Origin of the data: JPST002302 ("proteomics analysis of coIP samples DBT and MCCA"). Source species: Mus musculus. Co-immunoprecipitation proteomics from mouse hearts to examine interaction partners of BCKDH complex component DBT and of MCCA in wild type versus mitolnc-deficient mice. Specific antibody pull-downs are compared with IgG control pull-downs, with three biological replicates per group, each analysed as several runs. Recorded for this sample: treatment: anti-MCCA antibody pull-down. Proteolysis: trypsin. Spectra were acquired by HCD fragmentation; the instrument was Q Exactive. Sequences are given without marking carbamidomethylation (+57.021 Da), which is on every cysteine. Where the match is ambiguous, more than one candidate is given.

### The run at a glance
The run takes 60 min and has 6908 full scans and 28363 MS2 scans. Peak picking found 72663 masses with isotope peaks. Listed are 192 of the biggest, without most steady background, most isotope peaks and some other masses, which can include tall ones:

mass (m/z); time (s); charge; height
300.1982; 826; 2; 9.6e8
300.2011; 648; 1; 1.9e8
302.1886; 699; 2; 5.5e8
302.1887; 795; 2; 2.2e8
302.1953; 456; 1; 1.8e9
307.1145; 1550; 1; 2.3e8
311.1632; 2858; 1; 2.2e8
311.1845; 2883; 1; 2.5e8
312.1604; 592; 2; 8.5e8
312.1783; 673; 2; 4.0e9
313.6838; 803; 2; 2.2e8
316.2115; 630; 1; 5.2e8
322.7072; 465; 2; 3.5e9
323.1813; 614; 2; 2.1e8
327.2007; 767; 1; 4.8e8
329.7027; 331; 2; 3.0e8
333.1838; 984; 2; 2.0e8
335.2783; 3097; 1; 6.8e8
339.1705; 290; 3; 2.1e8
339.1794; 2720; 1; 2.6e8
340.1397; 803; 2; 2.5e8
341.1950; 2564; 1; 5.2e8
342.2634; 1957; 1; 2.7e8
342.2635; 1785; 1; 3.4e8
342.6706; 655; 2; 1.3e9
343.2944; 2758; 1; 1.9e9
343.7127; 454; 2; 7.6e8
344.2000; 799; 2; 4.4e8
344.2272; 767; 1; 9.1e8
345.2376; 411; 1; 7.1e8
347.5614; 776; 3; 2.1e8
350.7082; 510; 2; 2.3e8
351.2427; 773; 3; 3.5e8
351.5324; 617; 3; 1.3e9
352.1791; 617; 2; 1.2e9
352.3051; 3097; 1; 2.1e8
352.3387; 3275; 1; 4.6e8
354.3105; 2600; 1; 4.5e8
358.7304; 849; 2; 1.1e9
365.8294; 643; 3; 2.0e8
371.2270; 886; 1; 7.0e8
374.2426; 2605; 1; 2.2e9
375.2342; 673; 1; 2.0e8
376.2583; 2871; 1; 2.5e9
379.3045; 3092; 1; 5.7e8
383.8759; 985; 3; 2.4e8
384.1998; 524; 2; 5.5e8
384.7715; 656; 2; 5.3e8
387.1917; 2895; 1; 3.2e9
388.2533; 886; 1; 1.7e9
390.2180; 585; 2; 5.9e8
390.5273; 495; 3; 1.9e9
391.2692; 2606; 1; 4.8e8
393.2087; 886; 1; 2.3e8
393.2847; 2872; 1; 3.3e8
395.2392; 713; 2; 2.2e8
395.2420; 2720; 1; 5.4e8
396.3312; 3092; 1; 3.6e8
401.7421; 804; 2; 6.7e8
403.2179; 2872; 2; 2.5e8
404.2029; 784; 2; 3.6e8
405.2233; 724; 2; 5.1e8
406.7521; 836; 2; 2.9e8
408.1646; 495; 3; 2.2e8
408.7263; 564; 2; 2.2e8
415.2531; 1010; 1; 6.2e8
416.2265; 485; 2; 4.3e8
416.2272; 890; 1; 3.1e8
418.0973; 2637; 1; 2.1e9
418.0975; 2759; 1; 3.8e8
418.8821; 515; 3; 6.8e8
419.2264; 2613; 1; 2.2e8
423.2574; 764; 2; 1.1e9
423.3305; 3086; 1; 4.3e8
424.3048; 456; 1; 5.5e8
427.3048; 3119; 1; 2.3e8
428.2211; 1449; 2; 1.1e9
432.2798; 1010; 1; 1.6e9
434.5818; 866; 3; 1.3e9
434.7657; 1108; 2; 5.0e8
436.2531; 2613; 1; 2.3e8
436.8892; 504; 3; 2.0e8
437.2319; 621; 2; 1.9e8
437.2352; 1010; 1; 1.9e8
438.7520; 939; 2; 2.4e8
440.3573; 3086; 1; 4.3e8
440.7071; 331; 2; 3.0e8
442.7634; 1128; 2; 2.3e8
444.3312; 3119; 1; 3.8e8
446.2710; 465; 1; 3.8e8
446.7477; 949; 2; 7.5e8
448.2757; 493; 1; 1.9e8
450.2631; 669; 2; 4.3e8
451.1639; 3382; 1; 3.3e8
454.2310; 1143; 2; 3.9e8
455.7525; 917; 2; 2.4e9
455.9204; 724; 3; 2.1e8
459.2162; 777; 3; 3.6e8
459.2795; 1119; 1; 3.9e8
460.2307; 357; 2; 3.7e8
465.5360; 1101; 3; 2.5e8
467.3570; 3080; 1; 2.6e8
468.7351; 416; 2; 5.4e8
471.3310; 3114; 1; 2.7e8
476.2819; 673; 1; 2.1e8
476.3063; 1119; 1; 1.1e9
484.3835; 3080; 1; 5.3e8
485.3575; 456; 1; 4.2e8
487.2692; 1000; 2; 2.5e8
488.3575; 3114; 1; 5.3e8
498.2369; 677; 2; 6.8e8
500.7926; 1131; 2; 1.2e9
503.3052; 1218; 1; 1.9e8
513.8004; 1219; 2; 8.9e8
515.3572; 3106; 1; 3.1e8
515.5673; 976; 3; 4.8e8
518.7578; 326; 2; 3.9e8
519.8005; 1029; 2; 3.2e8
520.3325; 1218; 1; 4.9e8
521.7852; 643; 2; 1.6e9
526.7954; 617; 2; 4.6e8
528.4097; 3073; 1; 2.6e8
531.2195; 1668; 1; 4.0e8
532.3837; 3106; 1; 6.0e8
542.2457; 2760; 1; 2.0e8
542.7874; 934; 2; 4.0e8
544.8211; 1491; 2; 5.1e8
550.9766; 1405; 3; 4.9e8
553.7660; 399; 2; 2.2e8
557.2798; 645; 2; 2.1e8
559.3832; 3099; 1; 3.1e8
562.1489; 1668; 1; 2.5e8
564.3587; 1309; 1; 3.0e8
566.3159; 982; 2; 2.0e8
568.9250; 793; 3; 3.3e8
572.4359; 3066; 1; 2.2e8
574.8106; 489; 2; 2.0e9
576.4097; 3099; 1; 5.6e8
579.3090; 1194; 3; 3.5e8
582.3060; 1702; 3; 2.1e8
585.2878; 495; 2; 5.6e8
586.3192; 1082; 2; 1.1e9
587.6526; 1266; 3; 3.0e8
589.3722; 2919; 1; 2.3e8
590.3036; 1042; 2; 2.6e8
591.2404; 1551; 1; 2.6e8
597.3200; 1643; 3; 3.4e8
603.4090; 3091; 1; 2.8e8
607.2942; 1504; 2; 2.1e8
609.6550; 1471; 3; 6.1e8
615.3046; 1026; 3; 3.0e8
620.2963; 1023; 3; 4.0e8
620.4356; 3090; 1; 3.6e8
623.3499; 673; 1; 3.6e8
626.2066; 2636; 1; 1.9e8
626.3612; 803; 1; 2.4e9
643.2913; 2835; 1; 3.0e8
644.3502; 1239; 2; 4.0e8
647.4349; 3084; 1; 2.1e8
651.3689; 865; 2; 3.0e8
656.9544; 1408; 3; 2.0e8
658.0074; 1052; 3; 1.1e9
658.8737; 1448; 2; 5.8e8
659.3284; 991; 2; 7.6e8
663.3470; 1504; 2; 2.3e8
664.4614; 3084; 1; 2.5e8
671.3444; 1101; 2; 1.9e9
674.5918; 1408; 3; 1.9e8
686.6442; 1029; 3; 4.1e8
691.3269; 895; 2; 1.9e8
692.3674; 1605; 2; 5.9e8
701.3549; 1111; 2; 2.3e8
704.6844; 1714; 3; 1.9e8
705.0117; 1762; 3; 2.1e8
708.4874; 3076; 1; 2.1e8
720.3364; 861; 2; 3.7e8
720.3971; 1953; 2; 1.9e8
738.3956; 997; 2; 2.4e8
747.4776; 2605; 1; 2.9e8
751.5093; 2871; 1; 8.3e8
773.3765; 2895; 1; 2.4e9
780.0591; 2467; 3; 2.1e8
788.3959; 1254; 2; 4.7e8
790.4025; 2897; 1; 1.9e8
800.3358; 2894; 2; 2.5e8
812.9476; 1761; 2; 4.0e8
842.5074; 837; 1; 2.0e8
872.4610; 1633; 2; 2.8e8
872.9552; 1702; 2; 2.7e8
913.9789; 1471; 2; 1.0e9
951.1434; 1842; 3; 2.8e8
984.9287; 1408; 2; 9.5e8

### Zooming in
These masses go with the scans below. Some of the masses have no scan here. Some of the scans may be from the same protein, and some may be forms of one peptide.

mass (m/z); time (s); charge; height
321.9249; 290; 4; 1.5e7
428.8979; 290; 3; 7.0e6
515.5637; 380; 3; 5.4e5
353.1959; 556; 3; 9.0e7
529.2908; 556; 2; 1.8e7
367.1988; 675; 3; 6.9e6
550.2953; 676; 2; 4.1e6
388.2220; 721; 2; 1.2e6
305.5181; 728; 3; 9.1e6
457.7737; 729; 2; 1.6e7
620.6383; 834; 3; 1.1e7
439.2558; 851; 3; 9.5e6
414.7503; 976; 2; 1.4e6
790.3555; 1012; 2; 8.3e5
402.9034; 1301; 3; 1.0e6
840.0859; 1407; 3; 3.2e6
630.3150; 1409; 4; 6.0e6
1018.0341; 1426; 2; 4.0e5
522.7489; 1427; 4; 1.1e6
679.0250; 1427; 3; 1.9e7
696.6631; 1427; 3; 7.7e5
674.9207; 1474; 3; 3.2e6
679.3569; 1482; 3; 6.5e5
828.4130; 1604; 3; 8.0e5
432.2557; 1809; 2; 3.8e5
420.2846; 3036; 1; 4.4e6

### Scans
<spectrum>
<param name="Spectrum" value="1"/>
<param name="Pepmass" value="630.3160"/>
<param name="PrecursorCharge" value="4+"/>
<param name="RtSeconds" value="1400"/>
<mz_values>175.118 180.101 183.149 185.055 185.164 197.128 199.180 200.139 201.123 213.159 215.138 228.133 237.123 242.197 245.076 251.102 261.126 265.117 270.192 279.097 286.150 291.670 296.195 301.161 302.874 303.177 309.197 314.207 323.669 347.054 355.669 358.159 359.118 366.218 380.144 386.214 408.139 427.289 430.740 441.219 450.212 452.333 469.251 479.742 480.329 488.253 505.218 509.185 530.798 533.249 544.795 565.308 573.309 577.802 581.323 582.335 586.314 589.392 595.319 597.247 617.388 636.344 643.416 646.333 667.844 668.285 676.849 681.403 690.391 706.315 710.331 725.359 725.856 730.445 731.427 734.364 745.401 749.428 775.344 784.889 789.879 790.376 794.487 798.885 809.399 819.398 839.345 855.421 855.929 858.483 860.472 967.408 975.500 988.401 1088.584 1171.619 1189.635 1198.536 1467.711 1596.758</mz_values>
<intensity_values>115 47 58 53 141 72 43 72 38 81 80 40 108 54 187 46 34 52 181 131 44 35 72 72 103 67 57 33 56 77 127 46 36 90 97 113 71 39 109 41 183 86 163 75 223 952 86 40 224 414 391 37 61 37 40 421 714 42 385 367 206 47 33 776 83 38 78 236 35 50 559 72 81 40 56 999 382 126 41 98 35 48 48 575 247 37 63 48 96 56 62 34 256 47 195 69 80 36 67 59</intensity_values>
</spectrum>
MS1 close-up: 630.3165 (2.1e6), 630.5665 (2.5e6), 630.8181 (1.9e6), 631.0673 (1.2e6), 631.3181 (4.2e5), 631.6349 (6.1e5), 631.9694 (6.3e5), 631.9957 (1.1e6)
Candidate peptides:
- RIPIHNEDITYDELVLM[Oxidation]M[Oxidation]QR (99%)
Protein: TFG protein (Tfg, Q9Z1A1)
Fragment matches: y1 175.118, int LV-CO 185.164, int IT-H2O 197.128, int LV 213.159, int IT 215.138, int TY-CO 237.123, a2 242.197, int ED 245.076, int YD-CO 251.102, int LM[Oxidation] 261.126, int TY 265.117, b2 270.192, int YD 279.097, y2-NH3 286.150, y2 303.177, b5++ 309.197, y5-CH4SO++ 323.669, y5++ 355.669, int EDI 358.159, int NED 359.118, b6++ 366.218, int TYD 380.144, y3-CH4SO 386.214, int YDE 408.139, b7++ 430.740, y3 450.212, a4 452.333, b8-NH3++ 479.742, b4 480.329, b8++ 488.253, int TYDE 509.185, y4-CH4SO 533.249, b9++ 544.795, b10-H2O++ 586.314, a5 589.392, b10++ 595.319, y4 597.247, b5 617.388, y5-CH4SO 646.333, b11-H2O++ 667.844, b11++ 676.849, int PIHNED 706.315, y5 710.331, b12-H2O++ 725.359, b12-NH3++ 725.856, b6 731.427, b12++ 734.364, y6-CH4SO 745.401, b13-H2O++ 789.879, b13-NH3++ 790.376, b13++ 798.885, y6 809.399, b14++ 855.421, b14++ isotope 855.929, y7-CH4SO 858.483, b7 860.472, b8 975.500, b9 1088.584, b10-H2O 1171.619, b10 1189.635, b12 1467.711, b13 1596.758

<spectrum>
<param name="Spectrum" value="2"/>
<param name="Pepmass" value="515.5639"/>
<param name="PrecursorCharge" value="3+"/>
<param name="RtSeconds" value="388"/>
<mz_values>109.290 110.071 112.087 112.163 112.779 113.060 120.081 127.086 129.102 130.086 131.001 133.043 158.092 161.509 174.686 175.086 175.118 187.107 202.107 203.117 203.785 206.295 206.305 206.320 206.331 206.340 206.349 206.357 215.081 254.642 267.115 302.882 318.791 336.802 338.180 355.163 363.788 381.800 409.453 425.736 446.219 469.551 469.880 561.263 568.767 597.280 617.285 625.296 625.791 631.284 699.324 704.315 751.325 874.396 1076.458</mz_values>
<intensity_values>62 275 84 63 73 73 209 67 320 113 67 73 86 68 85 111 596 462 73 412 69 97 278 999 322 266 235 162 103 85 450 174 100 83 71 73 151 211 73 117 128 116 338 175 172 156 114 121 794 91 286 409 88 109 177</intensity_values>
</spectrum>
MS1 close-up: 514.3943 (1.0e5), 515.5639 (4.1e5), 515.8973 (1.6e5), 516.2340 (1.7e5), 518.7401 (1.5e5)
Candidate peptides:
- M[Oxidation]FGGSGTSSRPSSN[Deamidated]R (95%)
Protein: Vimentin (Vim, P20152)
Fragment matches: Imm-R-NH3 112.087, Imm-F 120.081, y1-NH3 158.092, y1 175.118, a2 267.115, y8++ 446.219, y5 561.263, y11++ 568.767, y12++ 597.280, y13++ 625.791, y14++ 699.324, y8-NH3 874.396

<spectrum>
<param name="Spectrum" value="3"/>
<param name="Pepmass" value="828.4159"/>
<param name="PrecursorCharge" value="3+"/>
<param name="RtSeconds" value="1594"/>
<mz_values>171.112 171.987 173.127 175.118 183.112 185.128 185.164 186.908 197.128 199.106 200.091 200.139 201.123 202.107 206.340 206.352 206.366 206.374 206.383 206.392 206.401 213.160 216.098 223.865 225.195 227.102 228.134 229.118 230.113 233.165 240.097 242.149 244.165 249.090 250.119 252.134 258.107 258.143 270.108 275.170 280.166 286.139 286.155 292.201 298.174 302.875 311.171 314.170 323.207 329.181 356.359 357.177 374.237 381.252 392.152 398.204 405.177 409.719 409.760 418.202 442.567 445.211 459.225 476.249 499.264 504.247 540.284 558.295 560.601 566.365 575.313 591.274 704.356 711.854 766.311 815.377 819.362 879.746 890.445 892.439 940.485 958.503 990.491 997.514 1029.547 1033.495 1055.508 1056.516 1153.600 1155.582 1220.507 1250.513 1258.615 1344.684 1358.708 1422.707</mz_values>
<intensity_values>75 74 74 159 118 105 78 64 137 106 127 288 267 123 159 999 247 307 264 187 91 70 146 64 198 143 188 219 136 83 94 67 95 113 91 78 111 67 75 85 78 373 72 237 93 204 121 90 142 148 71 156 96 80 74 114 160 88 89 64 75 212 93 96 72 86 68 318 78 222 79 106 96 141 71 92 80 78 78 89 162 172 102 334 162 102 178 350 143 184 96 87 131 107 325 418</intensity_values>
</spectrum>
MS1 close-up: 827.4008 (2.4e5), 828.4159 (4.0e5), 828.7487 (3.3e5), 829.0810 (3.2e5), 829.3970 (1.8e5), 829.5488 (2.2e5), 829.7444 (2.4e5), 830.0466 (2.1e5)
Candidate peptides:
- VEGAFPVTM[Oxidation]LPGDGVGPELM[Oxidation]HAVK (40%)
Protein: Isocitrate dehydrogenase [NAD] subunit, mitochondrial (Idh3b, Q91VA7), if the peptide is right
Fragment matches: a2 201.123, b2 229.118, int EGA-H2O 240.097, int EGA 258.107, a3 258.143, int PGD 270.108, int PVT-H2O 280.166, b3 286.139, int PVT 298.174, int GVGP 311.171, a4 329.181, b4 357.177, int EGAF 405.177, int PVTM[Oxidation] 445.211, int TM[Oxidation]LP 459.225, a5 476.249, y9++ 499.264, b5 504.247, y10-NH3++ 540.284, int PVTM[Oxidation]L 558.295, y14++ 711.854, y17++ 892.439, y8 940.485, y19-CH4SO++ 958.503, y19++ 990.491, y9 997.514, y20-NH3++ 1055.508, y11 1153.600, y14-CH4SO 1358.708, y14 1422.707

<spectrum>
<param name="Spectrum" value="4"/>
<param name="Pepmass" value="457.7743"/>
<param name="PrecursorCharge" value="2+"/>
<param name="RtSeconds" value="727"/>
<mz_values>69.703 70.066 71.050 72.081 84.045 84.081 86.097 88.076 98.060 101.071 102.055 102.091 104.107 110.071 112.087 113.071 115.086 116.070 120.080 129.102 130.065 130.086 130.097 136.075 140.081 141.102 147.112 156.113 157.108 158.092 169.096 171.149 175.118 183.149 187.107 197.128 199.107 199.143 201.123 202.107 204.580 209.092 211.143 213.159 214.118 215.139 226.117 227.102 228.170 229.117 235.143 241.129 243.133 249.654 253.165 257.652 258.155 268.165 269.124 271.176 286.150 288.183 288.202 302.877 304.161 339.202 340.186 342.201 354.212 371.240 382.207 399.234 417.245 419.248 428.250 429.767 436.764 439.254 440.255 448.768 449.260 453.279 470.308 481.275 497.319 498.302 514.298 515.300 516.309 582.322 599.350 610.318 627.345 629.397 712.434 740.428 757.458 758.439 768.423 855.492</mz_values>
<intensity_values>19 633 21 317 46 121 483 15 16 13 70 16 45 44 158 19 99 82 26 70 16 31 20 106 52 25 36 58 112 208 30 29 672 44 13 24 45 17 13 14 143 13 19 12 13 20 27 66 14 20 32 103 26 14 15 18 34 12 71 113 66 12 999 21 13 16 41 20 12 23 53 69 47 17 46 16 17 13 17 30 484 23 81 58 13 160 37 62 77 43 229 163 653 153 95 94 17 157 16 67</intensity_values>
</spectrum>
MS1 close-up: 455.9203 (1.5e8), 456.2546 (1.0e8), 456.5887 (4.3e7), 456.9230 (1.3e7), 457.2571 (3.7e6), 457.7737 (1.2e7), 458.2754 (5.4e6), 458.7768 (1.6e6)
Candidate peptides:
- RELVELR (99%)
Protein: TFG protein (Tfg, Q9Z1A1)
Fragment matches: Imm-V 72.081, Imm-E-H2O 84.045, Imm-L/I 86.097, Imm-E 102.055, Imm-R-NH3 112.087, y1-H2O 157.108, y1-NH3 158.092, y1 175.118, int VE-CO 201.123, int LV 213.159, int EL-CO 215.139, int VE 229.117, int EL 243.133, b4++ 249.654, a2 258.155, b2-NH3 269.124, y2-NH3 271.176, b2 286.150, y2 288.202, int ELV 342.201, a3 371.240, b3-NH3 382.207, b3 399.234, y3 417.245, parent-H2O++ 448.768, parent-NH3++ 449.260, a4 470.308, b4-NH3 481.275, b4 498.302, y4 516.309, a5 599.350, b5-NH3 610.318, b5 627.345, y5 629.397, a6 712.434, b6 740.428, y6 758.439

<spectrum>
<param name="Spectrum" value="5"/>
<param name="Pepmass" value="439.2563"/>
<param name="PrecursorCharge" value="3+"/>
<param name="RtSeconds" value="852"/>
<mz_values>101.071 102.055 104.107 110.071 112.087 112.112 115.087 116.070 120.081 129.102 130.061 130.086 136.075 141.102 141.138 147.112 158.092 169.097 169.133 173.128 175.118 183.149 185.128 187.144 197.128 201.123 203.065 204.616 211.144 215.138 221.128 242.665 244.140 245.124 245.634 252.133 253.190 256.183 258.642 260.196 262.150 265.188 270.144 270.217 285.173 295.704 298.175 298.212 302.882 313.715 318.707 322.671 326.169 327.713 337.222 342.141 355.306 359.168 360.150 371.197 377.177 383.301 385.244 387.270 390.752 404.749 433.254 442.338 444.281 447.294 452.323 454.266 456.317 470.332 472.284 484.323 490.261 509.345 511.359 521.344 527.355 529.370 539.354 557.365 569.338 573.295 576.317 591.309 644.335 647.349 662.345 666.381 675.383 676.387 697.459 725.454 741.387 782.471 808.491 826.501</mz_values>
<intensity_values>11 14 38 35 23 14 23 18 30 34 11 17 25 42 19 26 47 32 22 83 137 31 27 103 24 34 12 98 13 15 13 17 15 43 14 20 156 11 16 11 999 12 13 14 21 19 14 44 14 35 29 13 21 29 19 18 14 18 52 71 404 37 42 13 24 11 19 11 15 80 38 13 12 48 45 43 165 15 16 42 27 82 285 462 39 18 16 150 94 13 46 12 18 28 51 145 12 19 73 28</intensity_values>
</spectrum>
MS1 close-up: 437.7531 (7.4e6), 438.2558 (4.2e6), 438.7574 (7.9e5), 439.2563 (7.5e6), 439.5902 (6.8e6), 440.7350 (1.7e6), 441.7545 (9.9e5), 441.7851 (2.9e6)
Candidate peptides:
- LPEHVAVPPTVR picked at isotope +1 (50%)
Protein: Alpha-sarcoglycan (Sgca, P82350), if the peptide is right
Fragment matches: Imm-E 102.055, Imm-H 110.071, Imm-R-NH3 112.087, y1-NH3 158.092, y1 175.118, a2 183.149, b2 211.144, y5++ 285.173, y4 472.284, y5 569.338, b5 576.317, b6 647.349

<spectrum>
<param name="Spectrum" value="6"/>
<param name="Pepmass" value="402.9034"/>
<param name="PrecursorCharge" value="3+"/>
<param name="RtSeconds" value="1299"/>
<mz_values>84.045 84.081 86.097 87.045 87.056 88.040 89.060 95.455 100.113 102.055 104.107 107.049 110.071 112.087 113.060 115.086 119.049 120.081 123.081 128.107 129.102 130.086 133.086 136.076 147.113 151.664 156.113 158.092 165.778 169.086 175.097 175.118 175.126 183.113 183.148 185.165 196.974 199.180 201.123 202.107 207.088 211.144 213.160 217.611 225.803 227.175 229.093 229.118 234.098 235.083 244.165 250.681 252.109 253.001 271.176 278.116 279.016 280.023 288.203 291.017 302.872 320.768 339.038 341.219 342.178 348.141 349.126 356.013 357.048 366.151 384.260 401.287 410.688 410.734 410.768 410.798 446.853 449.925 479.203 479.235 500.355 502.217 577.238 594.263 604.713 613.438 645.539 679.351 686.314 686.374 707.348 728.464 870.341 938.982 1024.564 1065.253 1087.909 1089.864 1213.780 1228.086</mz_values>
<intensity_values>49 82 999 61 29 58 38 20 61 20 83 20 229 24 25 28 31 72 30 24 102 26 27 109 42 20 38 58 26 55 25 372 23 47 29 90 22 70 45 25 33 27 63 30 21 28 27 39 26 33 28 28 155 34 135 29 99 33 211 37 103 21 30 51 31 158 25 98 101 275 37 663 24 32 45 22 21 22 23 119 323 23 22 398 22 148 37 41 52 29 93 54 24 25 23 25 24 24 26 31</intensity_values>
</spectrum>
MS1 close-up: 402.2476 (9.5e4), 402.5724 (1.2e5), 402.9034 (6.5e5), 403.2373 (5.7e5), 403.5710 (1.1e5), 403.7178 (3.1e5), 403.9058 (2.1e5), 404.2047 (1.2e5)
Candidate peptides:
- HNNLDLVIIR (99%)
Protein: Isocitrate dehydrogenase [NAD] subunit, mitochondrial (Idh3b, Q91VA7)
Fragment matches: Imm-L/I 86.097, Imm-N 87.056, Imm-D 88.040, Imm-H 110.071, Imm-R-NH3 112.087, y1-NH3 158.092, y1 175.118, int LV-CO 185.165, int II-CO 199.180, int LD-CO 201.123, int LV 213.160, int II 227.175, int NN 229.093, int LD 229.118, b2-H2O 234.098, b2-NH3 235.083, y4++ 250.681, b2 252.109, y2-NH3 271.176, y2 288.203, int NNL 342.178, b3-H2O 348.141, b3-NH3 349.126, b3 366.151, y3-NH3 384.260, y3 401.287, b4 479.235, y4 500.355, b5-NH3 577.238, b5 594.263, y5 613.438, a6 679.351, b6 707.348, y6 728.464

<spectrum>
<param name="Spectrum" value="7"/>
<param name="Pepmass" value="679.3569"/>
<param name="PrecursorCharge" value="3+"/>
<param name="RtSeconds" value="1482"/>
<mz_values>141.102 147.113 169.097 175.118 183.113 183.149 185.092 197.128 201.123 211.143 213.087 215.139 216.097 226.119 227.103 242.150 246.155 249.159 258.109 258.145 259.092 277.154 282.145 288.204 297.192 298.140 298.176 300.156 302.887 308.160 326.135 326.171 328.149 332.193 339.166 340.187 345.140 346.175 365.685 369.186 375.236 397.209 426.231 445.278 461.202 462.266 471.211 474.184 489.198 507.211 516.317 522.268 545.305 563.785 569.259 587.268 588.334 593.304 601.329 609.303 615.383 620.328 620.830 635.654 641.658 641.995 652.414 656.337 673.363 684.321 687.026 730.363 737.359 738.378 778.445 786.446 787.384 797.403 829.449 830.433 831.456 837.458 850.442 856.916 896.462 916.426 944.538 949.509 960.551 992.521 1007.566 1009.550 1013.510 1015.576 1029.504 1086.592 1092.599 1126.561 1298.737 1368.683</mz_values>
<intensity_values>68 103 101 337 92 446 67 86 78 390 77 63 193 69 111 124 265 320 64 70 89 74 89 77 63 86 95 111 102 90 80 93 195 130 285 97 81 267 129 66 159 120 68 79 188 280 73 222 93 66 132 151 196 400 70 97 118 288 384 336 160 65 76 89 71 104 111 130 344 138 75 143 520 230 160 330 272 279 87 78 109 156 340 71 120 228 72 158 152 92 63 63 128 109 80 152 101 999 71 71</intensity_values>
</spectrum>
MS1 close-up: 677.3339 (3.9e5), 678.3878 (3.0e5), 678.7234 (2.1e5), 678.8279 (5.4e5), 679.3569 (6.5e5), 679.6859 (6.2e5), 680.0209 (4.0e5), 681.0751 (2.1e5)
Candidate peptides:
- IPLSQEEIPLQ[Deamidated]GHAFEAR (90%)
Protein: Methylcrotonoyl-CoA carboxylase subunit alpha, mitochondrial (Mccc1, Q99MR8)
Fragment matches: y1 175.118, a2 183.149, b2 211.143, y2 246.155, int PLS 298.176, int LQ[Deamidated]G 300.156, int EIP 340.187, int SQE 345.140, y6++ 365.685, int PLQ[Deamidated]G 397.209, int PLSQ 426.231, int SQEE 474.184, y4 522.268, y10++ 563.785, y5 593.304, y16+++ 609.303, y11++ 620.328, y11++ isotope 620.830, y17+++ 641.658, y17+++ isotope 641.995, int PLSQEE 684.321, y6 730.363, y7 787.384, b7 797.403, y15++ 856.916, y8 916.426, y9 1029.504, y10 1126.561, y12 1368.683

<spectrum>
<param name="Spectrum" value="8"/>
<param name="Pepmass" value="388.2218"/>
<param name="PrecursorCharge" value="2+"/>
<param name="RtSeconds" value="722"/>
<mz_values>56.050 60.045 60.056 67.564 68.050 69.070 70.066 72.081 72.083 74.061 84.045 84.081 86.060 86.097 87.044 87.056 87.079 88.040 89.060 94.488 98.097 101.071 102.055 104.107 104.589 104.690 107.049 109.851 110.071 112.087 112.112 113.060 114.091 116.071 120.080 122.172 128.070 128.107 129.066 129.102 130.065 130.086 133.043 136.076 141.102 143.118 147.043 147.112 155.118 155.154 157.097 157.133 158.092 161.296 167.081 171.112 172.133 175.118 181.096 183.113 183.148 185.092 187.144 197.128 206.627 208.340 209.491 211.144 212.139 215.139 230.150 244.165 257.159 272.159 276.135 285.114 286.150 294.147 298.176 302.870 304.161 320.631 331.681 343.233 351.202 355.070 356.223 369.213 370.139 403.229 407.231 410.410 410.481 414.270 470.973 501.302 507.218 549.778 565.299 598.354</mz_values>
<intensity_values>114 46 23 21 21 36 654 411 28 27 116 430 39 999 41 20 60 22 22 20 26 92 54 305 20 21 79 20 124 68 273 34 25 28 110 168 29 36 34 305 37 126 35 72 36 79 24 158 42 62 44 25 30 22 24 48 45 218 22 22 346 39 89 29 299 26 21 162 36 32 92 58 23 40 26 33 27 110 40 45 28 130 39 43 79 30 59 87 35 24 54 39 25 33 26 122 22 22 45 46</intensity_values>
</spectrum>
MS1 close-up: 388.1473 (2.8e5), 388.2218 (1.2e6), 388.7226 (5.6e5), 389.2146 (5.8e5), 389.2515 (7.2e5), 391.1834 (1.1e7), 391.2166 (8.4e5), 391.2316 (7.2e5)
Candidate peptides:
- [Delta:H(2)C(2)]-IASAIM[Oxidation]K (55%)
Protein: Fumarate hydratase, mitochondrial (Fh, P97807), if the peptide is right
Fragment matches: Imm-S 60.045, Imm-K-NH3 84.081, Imm-L/I 86.097, a1 112.112, y1-H2O 129.102, y1-NH3 130.086, y1 147.112, a2 183.148, b2 211.144, y2-CH4SO 230.150, int SAI 272.159, y2-H2O 276.135, y2 294.147, b3 298.176, y3-CH4SO 343.233, b4-H2O 351.202, parent-CH4SO++ 356.223, b4 369.213, y3 407.231, y4-CH4SO 414.270, y5-CH4SO 501.302, y5 565.299

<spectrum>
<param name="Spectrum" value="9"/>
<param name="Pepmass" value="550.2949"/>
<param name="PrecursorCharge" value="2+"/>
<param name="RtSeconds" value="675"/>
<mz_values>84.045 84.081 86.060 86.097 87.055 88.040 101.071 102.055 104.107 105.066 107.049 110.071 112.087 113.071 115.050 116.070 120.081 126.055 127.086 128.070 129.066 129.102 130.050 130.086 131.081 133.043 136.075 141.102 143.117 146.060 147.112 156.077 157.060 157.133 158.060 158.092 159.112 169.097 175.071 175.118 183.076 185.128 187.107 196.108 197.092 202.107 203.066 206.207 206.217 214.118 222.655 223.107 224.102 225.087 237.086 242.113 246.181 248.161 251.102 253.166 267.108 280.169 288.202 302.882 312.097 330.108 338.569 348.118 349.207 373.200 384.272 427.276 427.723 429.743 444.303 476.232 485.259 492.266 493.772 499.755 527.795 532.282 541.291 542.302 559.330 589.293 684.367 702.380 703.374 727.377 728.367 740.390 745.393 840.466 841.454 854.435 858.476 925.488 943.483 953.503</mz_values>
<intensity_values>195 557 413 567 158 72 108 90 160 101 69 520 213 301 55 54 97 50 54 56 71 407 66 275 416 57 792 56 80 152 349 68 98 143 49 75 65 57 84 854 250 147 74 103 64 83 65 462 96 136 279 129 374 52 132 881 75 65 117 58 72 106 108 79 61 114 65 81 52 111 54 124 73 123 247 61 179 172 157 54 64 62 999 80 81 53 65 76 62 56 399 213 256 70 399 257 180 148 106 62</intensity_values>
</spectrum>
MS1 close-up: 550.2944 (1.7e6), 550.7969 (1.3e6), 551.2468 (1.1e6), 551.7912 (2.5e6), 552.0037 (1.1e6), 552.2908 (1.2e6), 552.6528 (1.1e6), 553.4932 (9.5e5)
Candidate peptides:
- [Acetyl]-AQLGEDIRR (85%)
Protein: TFG protein (Tfg, Q9Z1A1)
Fragment matches: Imm-E-H2O 84.045, a1 86.060, Imm-L/I 86.097, Imm-D 88.040, Imm-Q 101.071, Imm-E 102.055, Imm-R-NH3 112.087, y1-NH3 158.092, y1 175.118, a2 214.118, b2-H2O 224.102, b2-NH3 225.087, b2 242.113, y4++ 280.169, y6++ 373.200, y3-NH3 427.276, y7++ 429.743, y3 444.303, y8-NH3++ 485.259, y8++ 493.772, parent-H2O++ 541.291, y4-NH3 542.302, y4 559.330, y6-H2O 727.377, y6-NH3 728.367, y6 745.393, y7-H2O 840.466, y7-NH3 841.454, y7 858.476

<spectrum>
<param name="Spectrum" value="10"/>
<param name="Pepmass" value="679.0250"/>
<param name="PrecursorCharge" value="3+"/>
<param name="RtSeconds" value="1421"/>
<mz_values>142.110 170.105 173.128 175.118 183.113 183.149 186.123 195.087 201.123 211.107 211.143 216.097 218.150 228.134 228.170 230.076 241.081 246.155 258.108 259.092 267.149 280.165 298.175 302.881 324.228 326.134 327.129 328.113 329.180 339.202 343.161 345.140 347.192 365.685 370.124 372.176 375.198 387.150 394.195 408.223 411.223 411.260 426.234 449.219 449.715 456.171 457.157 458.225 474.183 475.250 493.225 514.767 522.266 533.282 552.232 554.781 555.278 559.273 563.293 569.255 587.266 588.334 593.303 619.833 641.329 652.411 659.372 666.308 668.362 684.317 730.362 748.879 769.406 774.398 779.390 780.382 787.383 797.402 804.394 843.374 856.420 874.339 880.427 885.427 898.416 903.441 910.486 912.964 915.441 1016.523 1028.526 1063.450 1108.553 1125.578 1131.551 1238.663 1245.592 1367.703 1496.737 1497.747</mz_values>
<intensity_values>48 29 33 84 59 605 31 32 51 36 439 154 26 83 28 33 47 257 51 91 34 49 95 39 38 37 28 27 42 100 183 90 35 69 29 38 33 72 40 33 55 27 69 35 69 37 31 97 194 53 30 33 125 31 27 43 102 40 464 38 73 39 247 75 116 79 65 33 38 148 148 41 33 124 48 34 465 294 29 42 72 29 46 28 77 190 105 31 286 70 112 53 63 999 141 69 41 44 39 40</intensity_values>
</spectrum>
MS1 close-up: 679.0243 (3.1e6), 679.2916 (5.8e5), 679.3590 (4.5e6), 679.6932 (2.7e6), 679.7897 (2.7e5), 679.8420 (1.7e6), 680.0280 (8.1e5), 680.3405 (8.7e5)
Relative to scan 7, the neutral mass is about 1.00 Da lighter. Recurring here: scan 7's b7, y1, y2, y4, y5, y6, y6++ and y7. Shifted by that mass, divided by the ion's charge: scan 7's y8 to 915.441, y9 to 1028.526, y10 to 1125.578, y10++ to 563.293, y11++ to 619.833.
Candidate peptides:
- IPLSQEEIPLQGHAFEAR (99%)
Protein: Methylcrotonoyl-CoA carboxylase subunit alpha, mitochondrial (Mccc1, Q99MR8)
Fragment matches: int LS-CO 173.128, y1 175.118, int LS-H2O 183.113, a2 183.149, int GH 195.087, int LS 201.123, b2 211.143, int SQ 216.097, int EE-H2O 241.081, y2 246.155, int QE 258.108, int EE 259.092, int PLS-H2O 280.165, int PLS 298.175, b3 324.228, int SQE-H2O 327.129, int LSQ 329.180, int PLQ 339.202, int SQE 345.140, y6++ 365.685, int EEI 372.176, y3 375.198, int QEE 387.150, y7++ 394.195, b4 411.260, int PLSQ 426.234, y8-H2O++ 449.219, y8-NH3++ 449.715, y8++ 458.225, int SQEE 474.183, y9++ 514.767, y4 522.266, int PLQGH 533.282, y10-NH3++ 554.781, int PLSQE 555.278, y10++ 563.293, y5 593.303, y11++ 619.833, y17+++ 641.329, b6 668.362, int PLSQEE 684.317, y6 730.362, y13++ 748.879, a7 769.406, b7-H2O 779.390, b7-NH3 780.382, y7 787.383, b7 797.402, y14-NH3++ 804.394, y15++ 856.420, y8-NH3 898.416, b8 910.486, y16++ 912.964, y8 915.441, y9 1028.526, y10-NH3 1108.553, y10 1125.578, y11 1238.663, y12 1367.703, y13 1496.737, y13 isotope 1497.747

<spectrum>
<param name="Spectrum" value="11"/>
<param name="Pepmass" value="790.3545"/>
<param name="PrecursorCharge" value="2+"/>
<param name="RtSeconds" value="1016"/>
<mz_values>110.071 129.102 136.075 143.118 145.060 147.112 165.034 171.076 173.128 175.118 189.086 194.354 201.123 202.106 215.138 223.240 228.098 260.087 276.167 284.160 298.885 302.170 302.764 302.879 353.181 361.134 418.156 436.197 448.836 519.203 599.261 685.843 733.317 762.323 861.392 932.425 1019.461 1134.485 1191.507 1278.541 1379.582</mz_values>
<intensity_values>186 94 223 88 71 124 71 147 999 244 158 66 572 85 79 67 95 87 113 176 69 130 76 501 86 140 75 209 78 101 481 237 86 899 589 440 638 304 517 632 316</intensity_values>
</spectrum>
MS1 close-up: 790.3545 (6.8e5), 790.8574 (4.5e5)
Candidate peptides:
- SLTSGDSAVYYCTR (75%)
Fragment matches: Imm-Y 136.075, int SG 145.060, int TS-H2O 171.076, a2 173.128, y1 175.118, int TS 189.086, b2 201.123, int LT 215.138, int SGD 260.087, y2 276.167, b3-H2O 284.160, b3 302.170, int TSGD 361.134, y3 436.197, y4 599.261, y5 762.323, y6 861.392, y7 932.425, y8 1019.461, y9 1134.485, y10 1191.507, y11 1278.541, y12 1379.582

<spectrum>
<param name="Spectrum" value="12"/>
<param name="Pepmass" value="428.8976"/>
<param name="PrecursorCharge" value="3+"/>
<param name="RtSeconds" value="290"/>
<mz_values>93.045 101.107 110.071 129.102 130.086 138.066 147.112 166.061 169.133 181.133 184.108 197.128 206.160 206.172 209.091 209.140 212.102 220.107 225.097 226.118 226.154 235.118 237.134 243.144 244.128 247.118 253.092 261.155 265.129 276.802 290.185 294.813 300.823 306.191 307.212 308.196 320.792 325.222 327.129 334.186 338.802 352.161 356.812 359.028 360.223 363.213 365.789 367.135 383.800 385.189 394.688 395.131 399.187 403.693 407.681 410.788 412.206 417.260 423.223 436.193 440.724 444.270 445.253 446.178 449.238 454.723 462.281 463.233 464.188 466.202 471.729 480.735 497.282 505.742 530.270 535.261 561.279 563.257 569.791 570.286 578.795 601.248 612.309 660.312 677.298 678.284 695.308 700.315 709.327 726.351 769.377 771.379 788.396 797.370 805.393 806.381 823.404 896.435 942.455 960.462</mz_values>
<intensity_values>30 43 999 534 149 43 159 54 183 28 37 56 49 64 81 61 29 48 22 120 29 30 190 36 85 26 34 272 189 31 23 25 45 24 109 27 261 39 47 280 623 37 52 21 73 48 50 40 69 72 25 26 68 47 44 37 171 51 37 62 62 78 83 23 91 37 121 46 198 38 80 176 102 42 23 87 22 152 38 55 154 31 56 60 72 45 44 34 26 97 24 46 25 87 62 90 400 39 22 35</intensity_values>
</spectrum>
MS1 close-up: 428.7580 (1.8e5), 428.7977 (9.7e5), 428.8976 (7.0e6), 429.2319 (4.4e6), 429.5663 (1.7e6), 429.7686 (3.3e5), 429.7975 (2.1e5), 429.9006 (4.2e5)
Candidate peptides:
- KPVHPNDHVNK (99%)
Protein: Fumarate hydratase, mitochondrial (Fh, P97807)
Fragment matches: a1 101.107, Imm-H 110.071, y1-H2O 129.102, y1-NH3 130.086, y1 147.112, int PV-CO 169.133, int PN-CO 184.108, int PV 197.128, int VH-CO 209.140, int PN 212.102, int DH-CO 225.097, b2 226.154, int HP 235.118, int VH 237.134, y2-H2O 243.144, y2-NH3 244.128, int DH 253.092, y2 261.155, b3-H2O 307.212, b3-NH3 308.196, b3 325.222, int PND 327.129, int PVH 334.186, int DHV 352.161, y3 360.223, int NDH 367.135, y7-NH3++ 403.693, y7++ 412.206, parent-NH3+++ 423.223, b4-H2O 444.270, b4-NH3 445.253, b8-NH3++ 454.723, b4 462.281, b8++ 463.233, int HPND 464.188, int NDHV 466.202, y8-H2O++ 471.729, y8++ 480.735, y4 497.282, y9++ 530.270, b10-NH3++ 561.279, int PNDHV 563.257, b10++ 569.791, y10-NH3++ 570.286, y10++ 578.795, y5 612.309, int PVHPND 660.312, int PNDHVN 677.298, y6-NH3 709.327, y6 726.351, b7-NH3 771.379, b7 788.396, y7-H2O 805.393, y7-NH3 806.381, y7 823.404, y8-H2O 942.455, y8 960.462

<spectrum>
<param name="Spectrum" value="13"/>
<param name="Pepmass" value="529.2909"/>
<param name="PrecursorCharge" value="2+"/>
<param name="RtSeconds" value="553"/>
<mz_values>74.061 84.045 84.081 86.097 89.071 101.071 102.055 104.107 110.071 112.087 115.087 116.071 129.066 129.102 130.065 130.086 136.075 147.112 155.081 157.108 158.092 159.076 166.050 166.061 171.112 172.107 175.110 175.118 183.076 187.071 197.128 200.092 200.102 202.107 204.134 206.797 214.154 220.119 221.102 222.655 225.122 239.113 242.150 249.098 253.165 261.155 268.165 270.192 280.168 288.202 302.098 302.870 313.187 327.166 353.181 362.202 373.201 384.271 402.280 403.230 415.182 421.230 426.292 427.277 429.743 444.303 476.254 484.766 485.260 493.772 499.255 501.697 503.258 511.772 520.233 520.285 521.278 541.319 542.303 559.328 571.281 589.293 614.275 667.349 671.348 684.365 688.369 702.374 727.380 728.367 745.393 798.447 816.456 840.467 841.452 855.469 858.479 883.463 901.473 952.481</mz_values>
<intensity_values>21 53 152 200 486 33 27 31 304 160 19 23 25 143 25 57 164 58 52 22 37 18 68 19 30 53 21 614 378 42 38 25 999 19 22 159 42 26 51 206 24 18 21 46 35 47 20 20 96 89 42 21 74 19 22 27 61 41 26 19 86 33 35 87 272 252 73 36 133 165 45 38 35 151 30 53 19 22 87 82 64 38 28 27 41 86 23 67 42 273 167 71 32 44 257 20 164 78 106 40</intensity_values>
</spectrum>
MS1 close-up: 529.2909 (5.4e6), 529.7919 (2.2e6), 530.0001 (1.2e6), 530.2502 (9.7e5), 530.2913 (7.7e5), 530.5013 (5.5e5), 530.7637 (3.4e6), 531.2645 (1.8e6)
Relative to scan 9, this peptide measures about 42.01 Da lighter. Shared peaks include scan 9's y3, y4, y4++, y6, y6++, y7, y7++ and y8++. Moved by the same mass: scan 9's b2 to 200.102.
Candidate peptides:
- AQLGEDIRR (98%)
Protein: TFG protein (Tfg, Q9Z1A1)
Fragment matches: Imm-E-H2O 84.045, Imm-L/I 86.097, Imm-Q 101.071, Imm-E 102.055, Imm-R-NH3 112.087, y1-H2O 157.108, y1-NH3 158.092, int GE-CO 159.076, int LG 171.112, a2 172.107, y1 175.118, b2-NH3 183.076, int GE 187.071, b2 200.102, int QL-CO 214.154, int QL 242.150, int IR 270.192, y4++ 280.168, int GED 302.098, b3 313.187, b4-NH3 353.181, y6++ 373.201, int LGED 415.182, y7-NH3++ 421.230, y3-H2O 426.292, y3-NH3 427.277, y7++ 429.743, y3 444.303, y8-H2O++ 484.766, y8-NH3++ 485.260, y8++ 493.772, b5 499.255, parent-H2O++ 520.285, y4-H2O 541.319, y4-NH3 542.303, y4 559.328, b6 614.275, y5-NH3 671.348, y5 688.369, y6-H2O 727.380, y6-NH3 728.367, y6 745.393, y7-H2O 840.467, y7-NH3 841.452, a8 855.469, y7 858.479, b8 883.463

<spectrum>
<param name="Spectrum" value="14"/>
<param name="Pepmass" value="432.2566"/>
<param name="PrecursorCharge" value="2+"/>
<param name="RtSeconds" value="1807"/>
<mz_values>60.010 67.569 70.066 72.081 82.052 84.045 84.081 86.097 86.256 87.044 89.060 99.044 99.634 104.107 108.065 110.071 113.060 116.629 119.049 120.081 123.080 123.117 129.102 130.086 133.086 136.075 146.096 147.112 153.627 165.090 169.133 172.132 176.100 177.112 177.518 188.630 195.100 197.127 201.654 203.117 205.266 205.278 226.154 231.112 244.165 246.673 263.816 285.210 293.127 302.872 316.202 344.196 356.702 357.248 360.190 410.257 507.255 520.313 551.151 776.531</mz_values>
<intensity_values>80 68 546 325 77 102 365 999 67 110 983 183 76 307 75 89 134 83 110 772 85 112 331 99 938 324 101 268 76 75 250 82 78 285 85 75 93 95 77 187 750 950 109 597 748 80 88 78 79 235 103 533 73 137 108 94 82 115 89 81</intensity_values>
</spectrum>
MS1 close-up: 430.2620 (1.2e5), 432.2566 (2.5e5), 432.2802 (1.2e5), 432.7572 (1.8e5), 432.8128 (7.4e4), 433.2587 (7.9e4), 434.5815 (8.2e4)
Candidate peptides:
- [Delta:H(2)C(2)]-FGLYLPK (90%)
Protein: Electrogenic aspartate/glutamate antiporter SLC25A12, mitochondrial (Slc25a12, Q8BH59)
Fragment matches: Imm-P 70.066, Imm-K-NH3 84.081, Imm-L/I 86.097, Imm-F 120.081, y1-H2O 129.102, y1-NH3 130.086, Imm-Y 136.075, a1 146.096, y1 147.112, a2 203.117, y2-H2O 226.154, b2 231.112, y2 244.165, a3 316.202, b3 344.196, y3 357.248, b4 507.255, y4 520.313

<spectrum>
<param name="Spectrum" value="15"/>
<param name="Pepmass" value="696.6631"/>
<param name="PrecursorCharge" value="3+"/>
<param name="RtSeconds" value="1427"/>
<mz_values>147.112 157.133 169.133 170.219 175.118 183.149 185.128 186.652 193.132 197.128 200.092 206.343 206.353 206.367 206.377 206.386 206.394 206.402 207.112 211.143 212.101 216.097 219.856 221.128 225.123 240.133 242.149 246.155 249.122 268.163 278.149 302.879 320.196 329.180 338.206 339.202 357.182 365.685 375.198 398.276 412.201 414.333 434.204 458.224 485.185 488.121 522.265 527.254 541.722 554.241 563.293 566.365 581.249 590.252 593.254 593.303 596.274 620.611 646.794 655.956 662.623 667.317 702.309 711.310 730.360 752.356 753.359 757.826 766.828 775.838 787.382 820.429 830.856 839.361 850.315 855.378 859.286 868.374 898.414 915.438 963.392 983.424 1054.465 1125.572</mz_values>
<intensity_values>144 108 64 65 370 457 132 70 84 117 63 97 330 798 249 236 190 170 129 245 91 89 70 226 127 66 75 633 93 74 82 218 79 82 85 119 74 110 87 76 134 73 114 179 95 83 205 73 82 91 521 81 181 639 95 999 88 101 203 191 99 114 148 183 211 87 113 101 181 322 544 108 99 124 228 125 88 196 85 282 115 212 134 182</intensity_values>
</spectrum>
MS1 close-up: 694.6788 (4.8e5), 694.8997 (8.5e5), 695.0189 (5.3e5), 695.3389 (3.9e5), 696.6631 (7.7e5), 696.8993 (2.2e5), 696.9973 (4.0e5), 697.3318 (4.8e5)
Relative to scan 10, this peptide measures about 52.91 Da heavier. The peaks in common include scan 10's y5, y6, y6++, y7, y8, y8++, y10 and y10++. Shifted by that mass: scan 10's b7 to 850.315, b8 to 963.392.
Candidate peptides:
- IPLSQEEIPLQGHAFEAR plus an iron(III) ion in place of three protons (+52.911 Da), site not determined (90%)
Protein: Methylcrotonoyl-CoA carboxylase subunit alpha, mitochondrial (Mccc1, Q99MR8)
Fragment matches: y1 175.118, a2 183.149, b2-H2O 193.132, b2 211.143, int SQ 216.097, int LQ 242.149, y2 246.155, int LSQ 329.180, int PLQ 339.202, y6++ 365.685, y3 375.198, y8++ 458.224, y4 522.265, y10++ 563.293, y5 593.303, y6 730.360, y7 787.382, y14-NH3++ 830.856, y14++ 839.361, b7 850.315, y8-NH3 898.414, y8 915.438, b8 963.392, y10 1125.572

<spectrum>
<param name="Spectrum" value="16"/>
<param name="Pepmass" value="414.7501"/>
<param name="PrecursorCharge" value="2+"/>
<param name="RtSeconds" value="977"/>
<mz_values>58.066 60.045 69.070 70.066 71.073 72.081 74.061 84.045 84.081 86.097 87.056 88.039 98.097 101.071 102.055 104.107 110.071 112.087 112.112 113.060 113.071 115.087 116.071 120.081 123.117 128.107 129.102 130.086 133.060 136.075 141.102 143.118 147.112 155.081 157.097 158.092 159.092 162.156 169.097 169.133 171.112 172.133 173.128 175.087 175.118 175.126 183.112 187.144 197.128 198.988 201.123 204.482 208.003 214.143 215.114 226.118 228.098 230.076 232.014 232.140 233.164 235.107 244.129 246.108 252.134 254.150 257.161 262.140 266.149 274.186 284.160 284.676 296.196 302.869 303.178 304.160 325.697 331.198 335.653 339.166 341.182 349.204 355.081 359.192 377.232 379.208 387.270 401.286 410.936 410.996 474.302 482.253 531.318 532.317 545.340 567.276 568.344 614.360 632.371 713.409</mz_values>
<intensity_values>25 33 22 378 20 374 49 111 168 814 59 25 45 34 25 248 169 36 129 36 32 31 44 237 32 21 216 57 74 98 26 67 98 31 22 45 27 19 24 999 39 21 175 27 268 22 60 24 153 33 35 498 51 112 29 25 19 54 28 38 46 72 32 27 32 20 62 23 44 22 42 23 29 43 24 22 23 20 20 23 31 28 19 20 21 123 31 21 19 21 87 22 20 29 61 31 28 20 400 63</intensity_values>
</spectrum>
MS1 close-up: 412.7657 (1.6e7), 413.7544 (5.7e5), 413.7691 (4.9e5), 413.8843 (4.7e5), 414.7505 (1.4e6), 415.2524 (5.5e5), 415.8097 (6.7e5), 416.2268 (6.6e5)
Candidate peptides:
- [Delta:H(2)C(2)]-GLSKIER (35%)
Protein: Sarcoplasmic/endoplasmic reticulum calcium ATPase 2 (Atp2a2, O55143), if the peptide is right
Fragment matches: Imm-S 60.045, b1 84.045, Imm-K-NH3 84.081, Imm-L/I 86.097, Imm-E 102.055, Imm-R-NH3 112.087, y1-NH3 158.092, a2 169.133, y1 175.118, b2 197.128, b3-H2O 266.149, b3 284.160, y2 304.160, y4 545.340, y5-H2O 614.360, y5 632.371

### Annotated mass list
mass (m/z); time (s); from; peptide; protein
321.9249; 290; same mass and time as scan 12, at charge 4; KPVHPNDHVNK; Fh
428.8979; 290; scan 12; KPVHPNDHVNK; Fh
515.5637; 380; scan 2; M[Oxidation]FGGSGTSSRPSSN[Deamidated]R; Vim
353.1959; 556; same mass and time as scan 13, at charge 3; AQLGEDIRR; Tfg
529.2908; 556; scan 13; AQLGEDIRR; Tfg
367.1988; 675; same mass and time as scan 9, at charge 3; [Acetyl]-AQLGEDIRR; Tfg
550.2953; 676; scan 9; [Acetyl]-AQLGEDIRR; Tfg
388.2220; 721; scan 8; [Delta:H(2)C(2)]-IASAIM[Oxidation]K (uncertain); Fh, if the peptide is right
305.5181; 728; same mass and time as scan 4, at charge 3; RELVELR; Tfg
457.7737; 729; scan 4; RELVELR; Tfg
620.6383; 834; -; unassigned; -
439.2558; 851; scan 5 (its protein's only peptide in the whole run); LPEHVAVPPTVR picked at isotope +1 (only a guess); Sgca, if the peptide is right (rests on one peptide)
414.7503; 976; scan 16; [Delta:H(2)C(2)]-GLSKIER (only a guess); Atp2a2, if the peptide is right
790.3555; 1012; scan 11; SLTSGDSAVYYCTR (uncertain); -
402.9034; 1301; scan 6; HNNLDLVIIR; Idh3b
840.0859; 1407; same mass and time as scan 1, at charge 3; RIPIHNEDITYDELVLM[Oxidation]M[Oxidation]QR; Tfg
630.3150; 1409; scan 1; RIPIHNEDITYDELVLM[Oxidation]M[Oxidation]QR; Tfg
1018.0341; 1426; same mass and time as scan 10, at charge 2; IPLSQEEIPLQGHAFEAR; Mccc1
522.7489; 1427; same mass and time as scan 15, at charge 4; IPLSQEEIPLQGHAFEAR, carrying an iron(III) ion in place of three protons (+52.911 Da) at an undetermined site; Mccc1
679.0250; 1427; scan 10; IPLSQEEIPLQGHAFEAR; Mccc1
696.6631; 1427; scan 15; IPLSQEEIPLQGHAFEAR plus an iron(III) ion in place of three protons (+52.911 Da), site not determined; Mccc1
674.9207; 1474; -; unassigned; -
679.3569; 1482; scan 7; IPLSQEEIPLQ[Deamidated]GHAFEAR; Mccc1
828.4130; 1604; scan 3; VEGAFPVTM[Oxidation]LPGDGVGPELM[Oxidation]HAVK (only a guess); Idh3b, if the peptide is right
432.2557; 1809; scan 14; [Delta:H(2)C(2)]-FGLYLPK; Slc25a12
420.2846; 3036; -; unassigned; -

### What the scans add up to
- Scans 1, 4, 9 and 13: 3 peptides of TFG protein (Tfg, Q9Z1A1). These scans cover residues 15-42 and 107-113 of its 397 residues.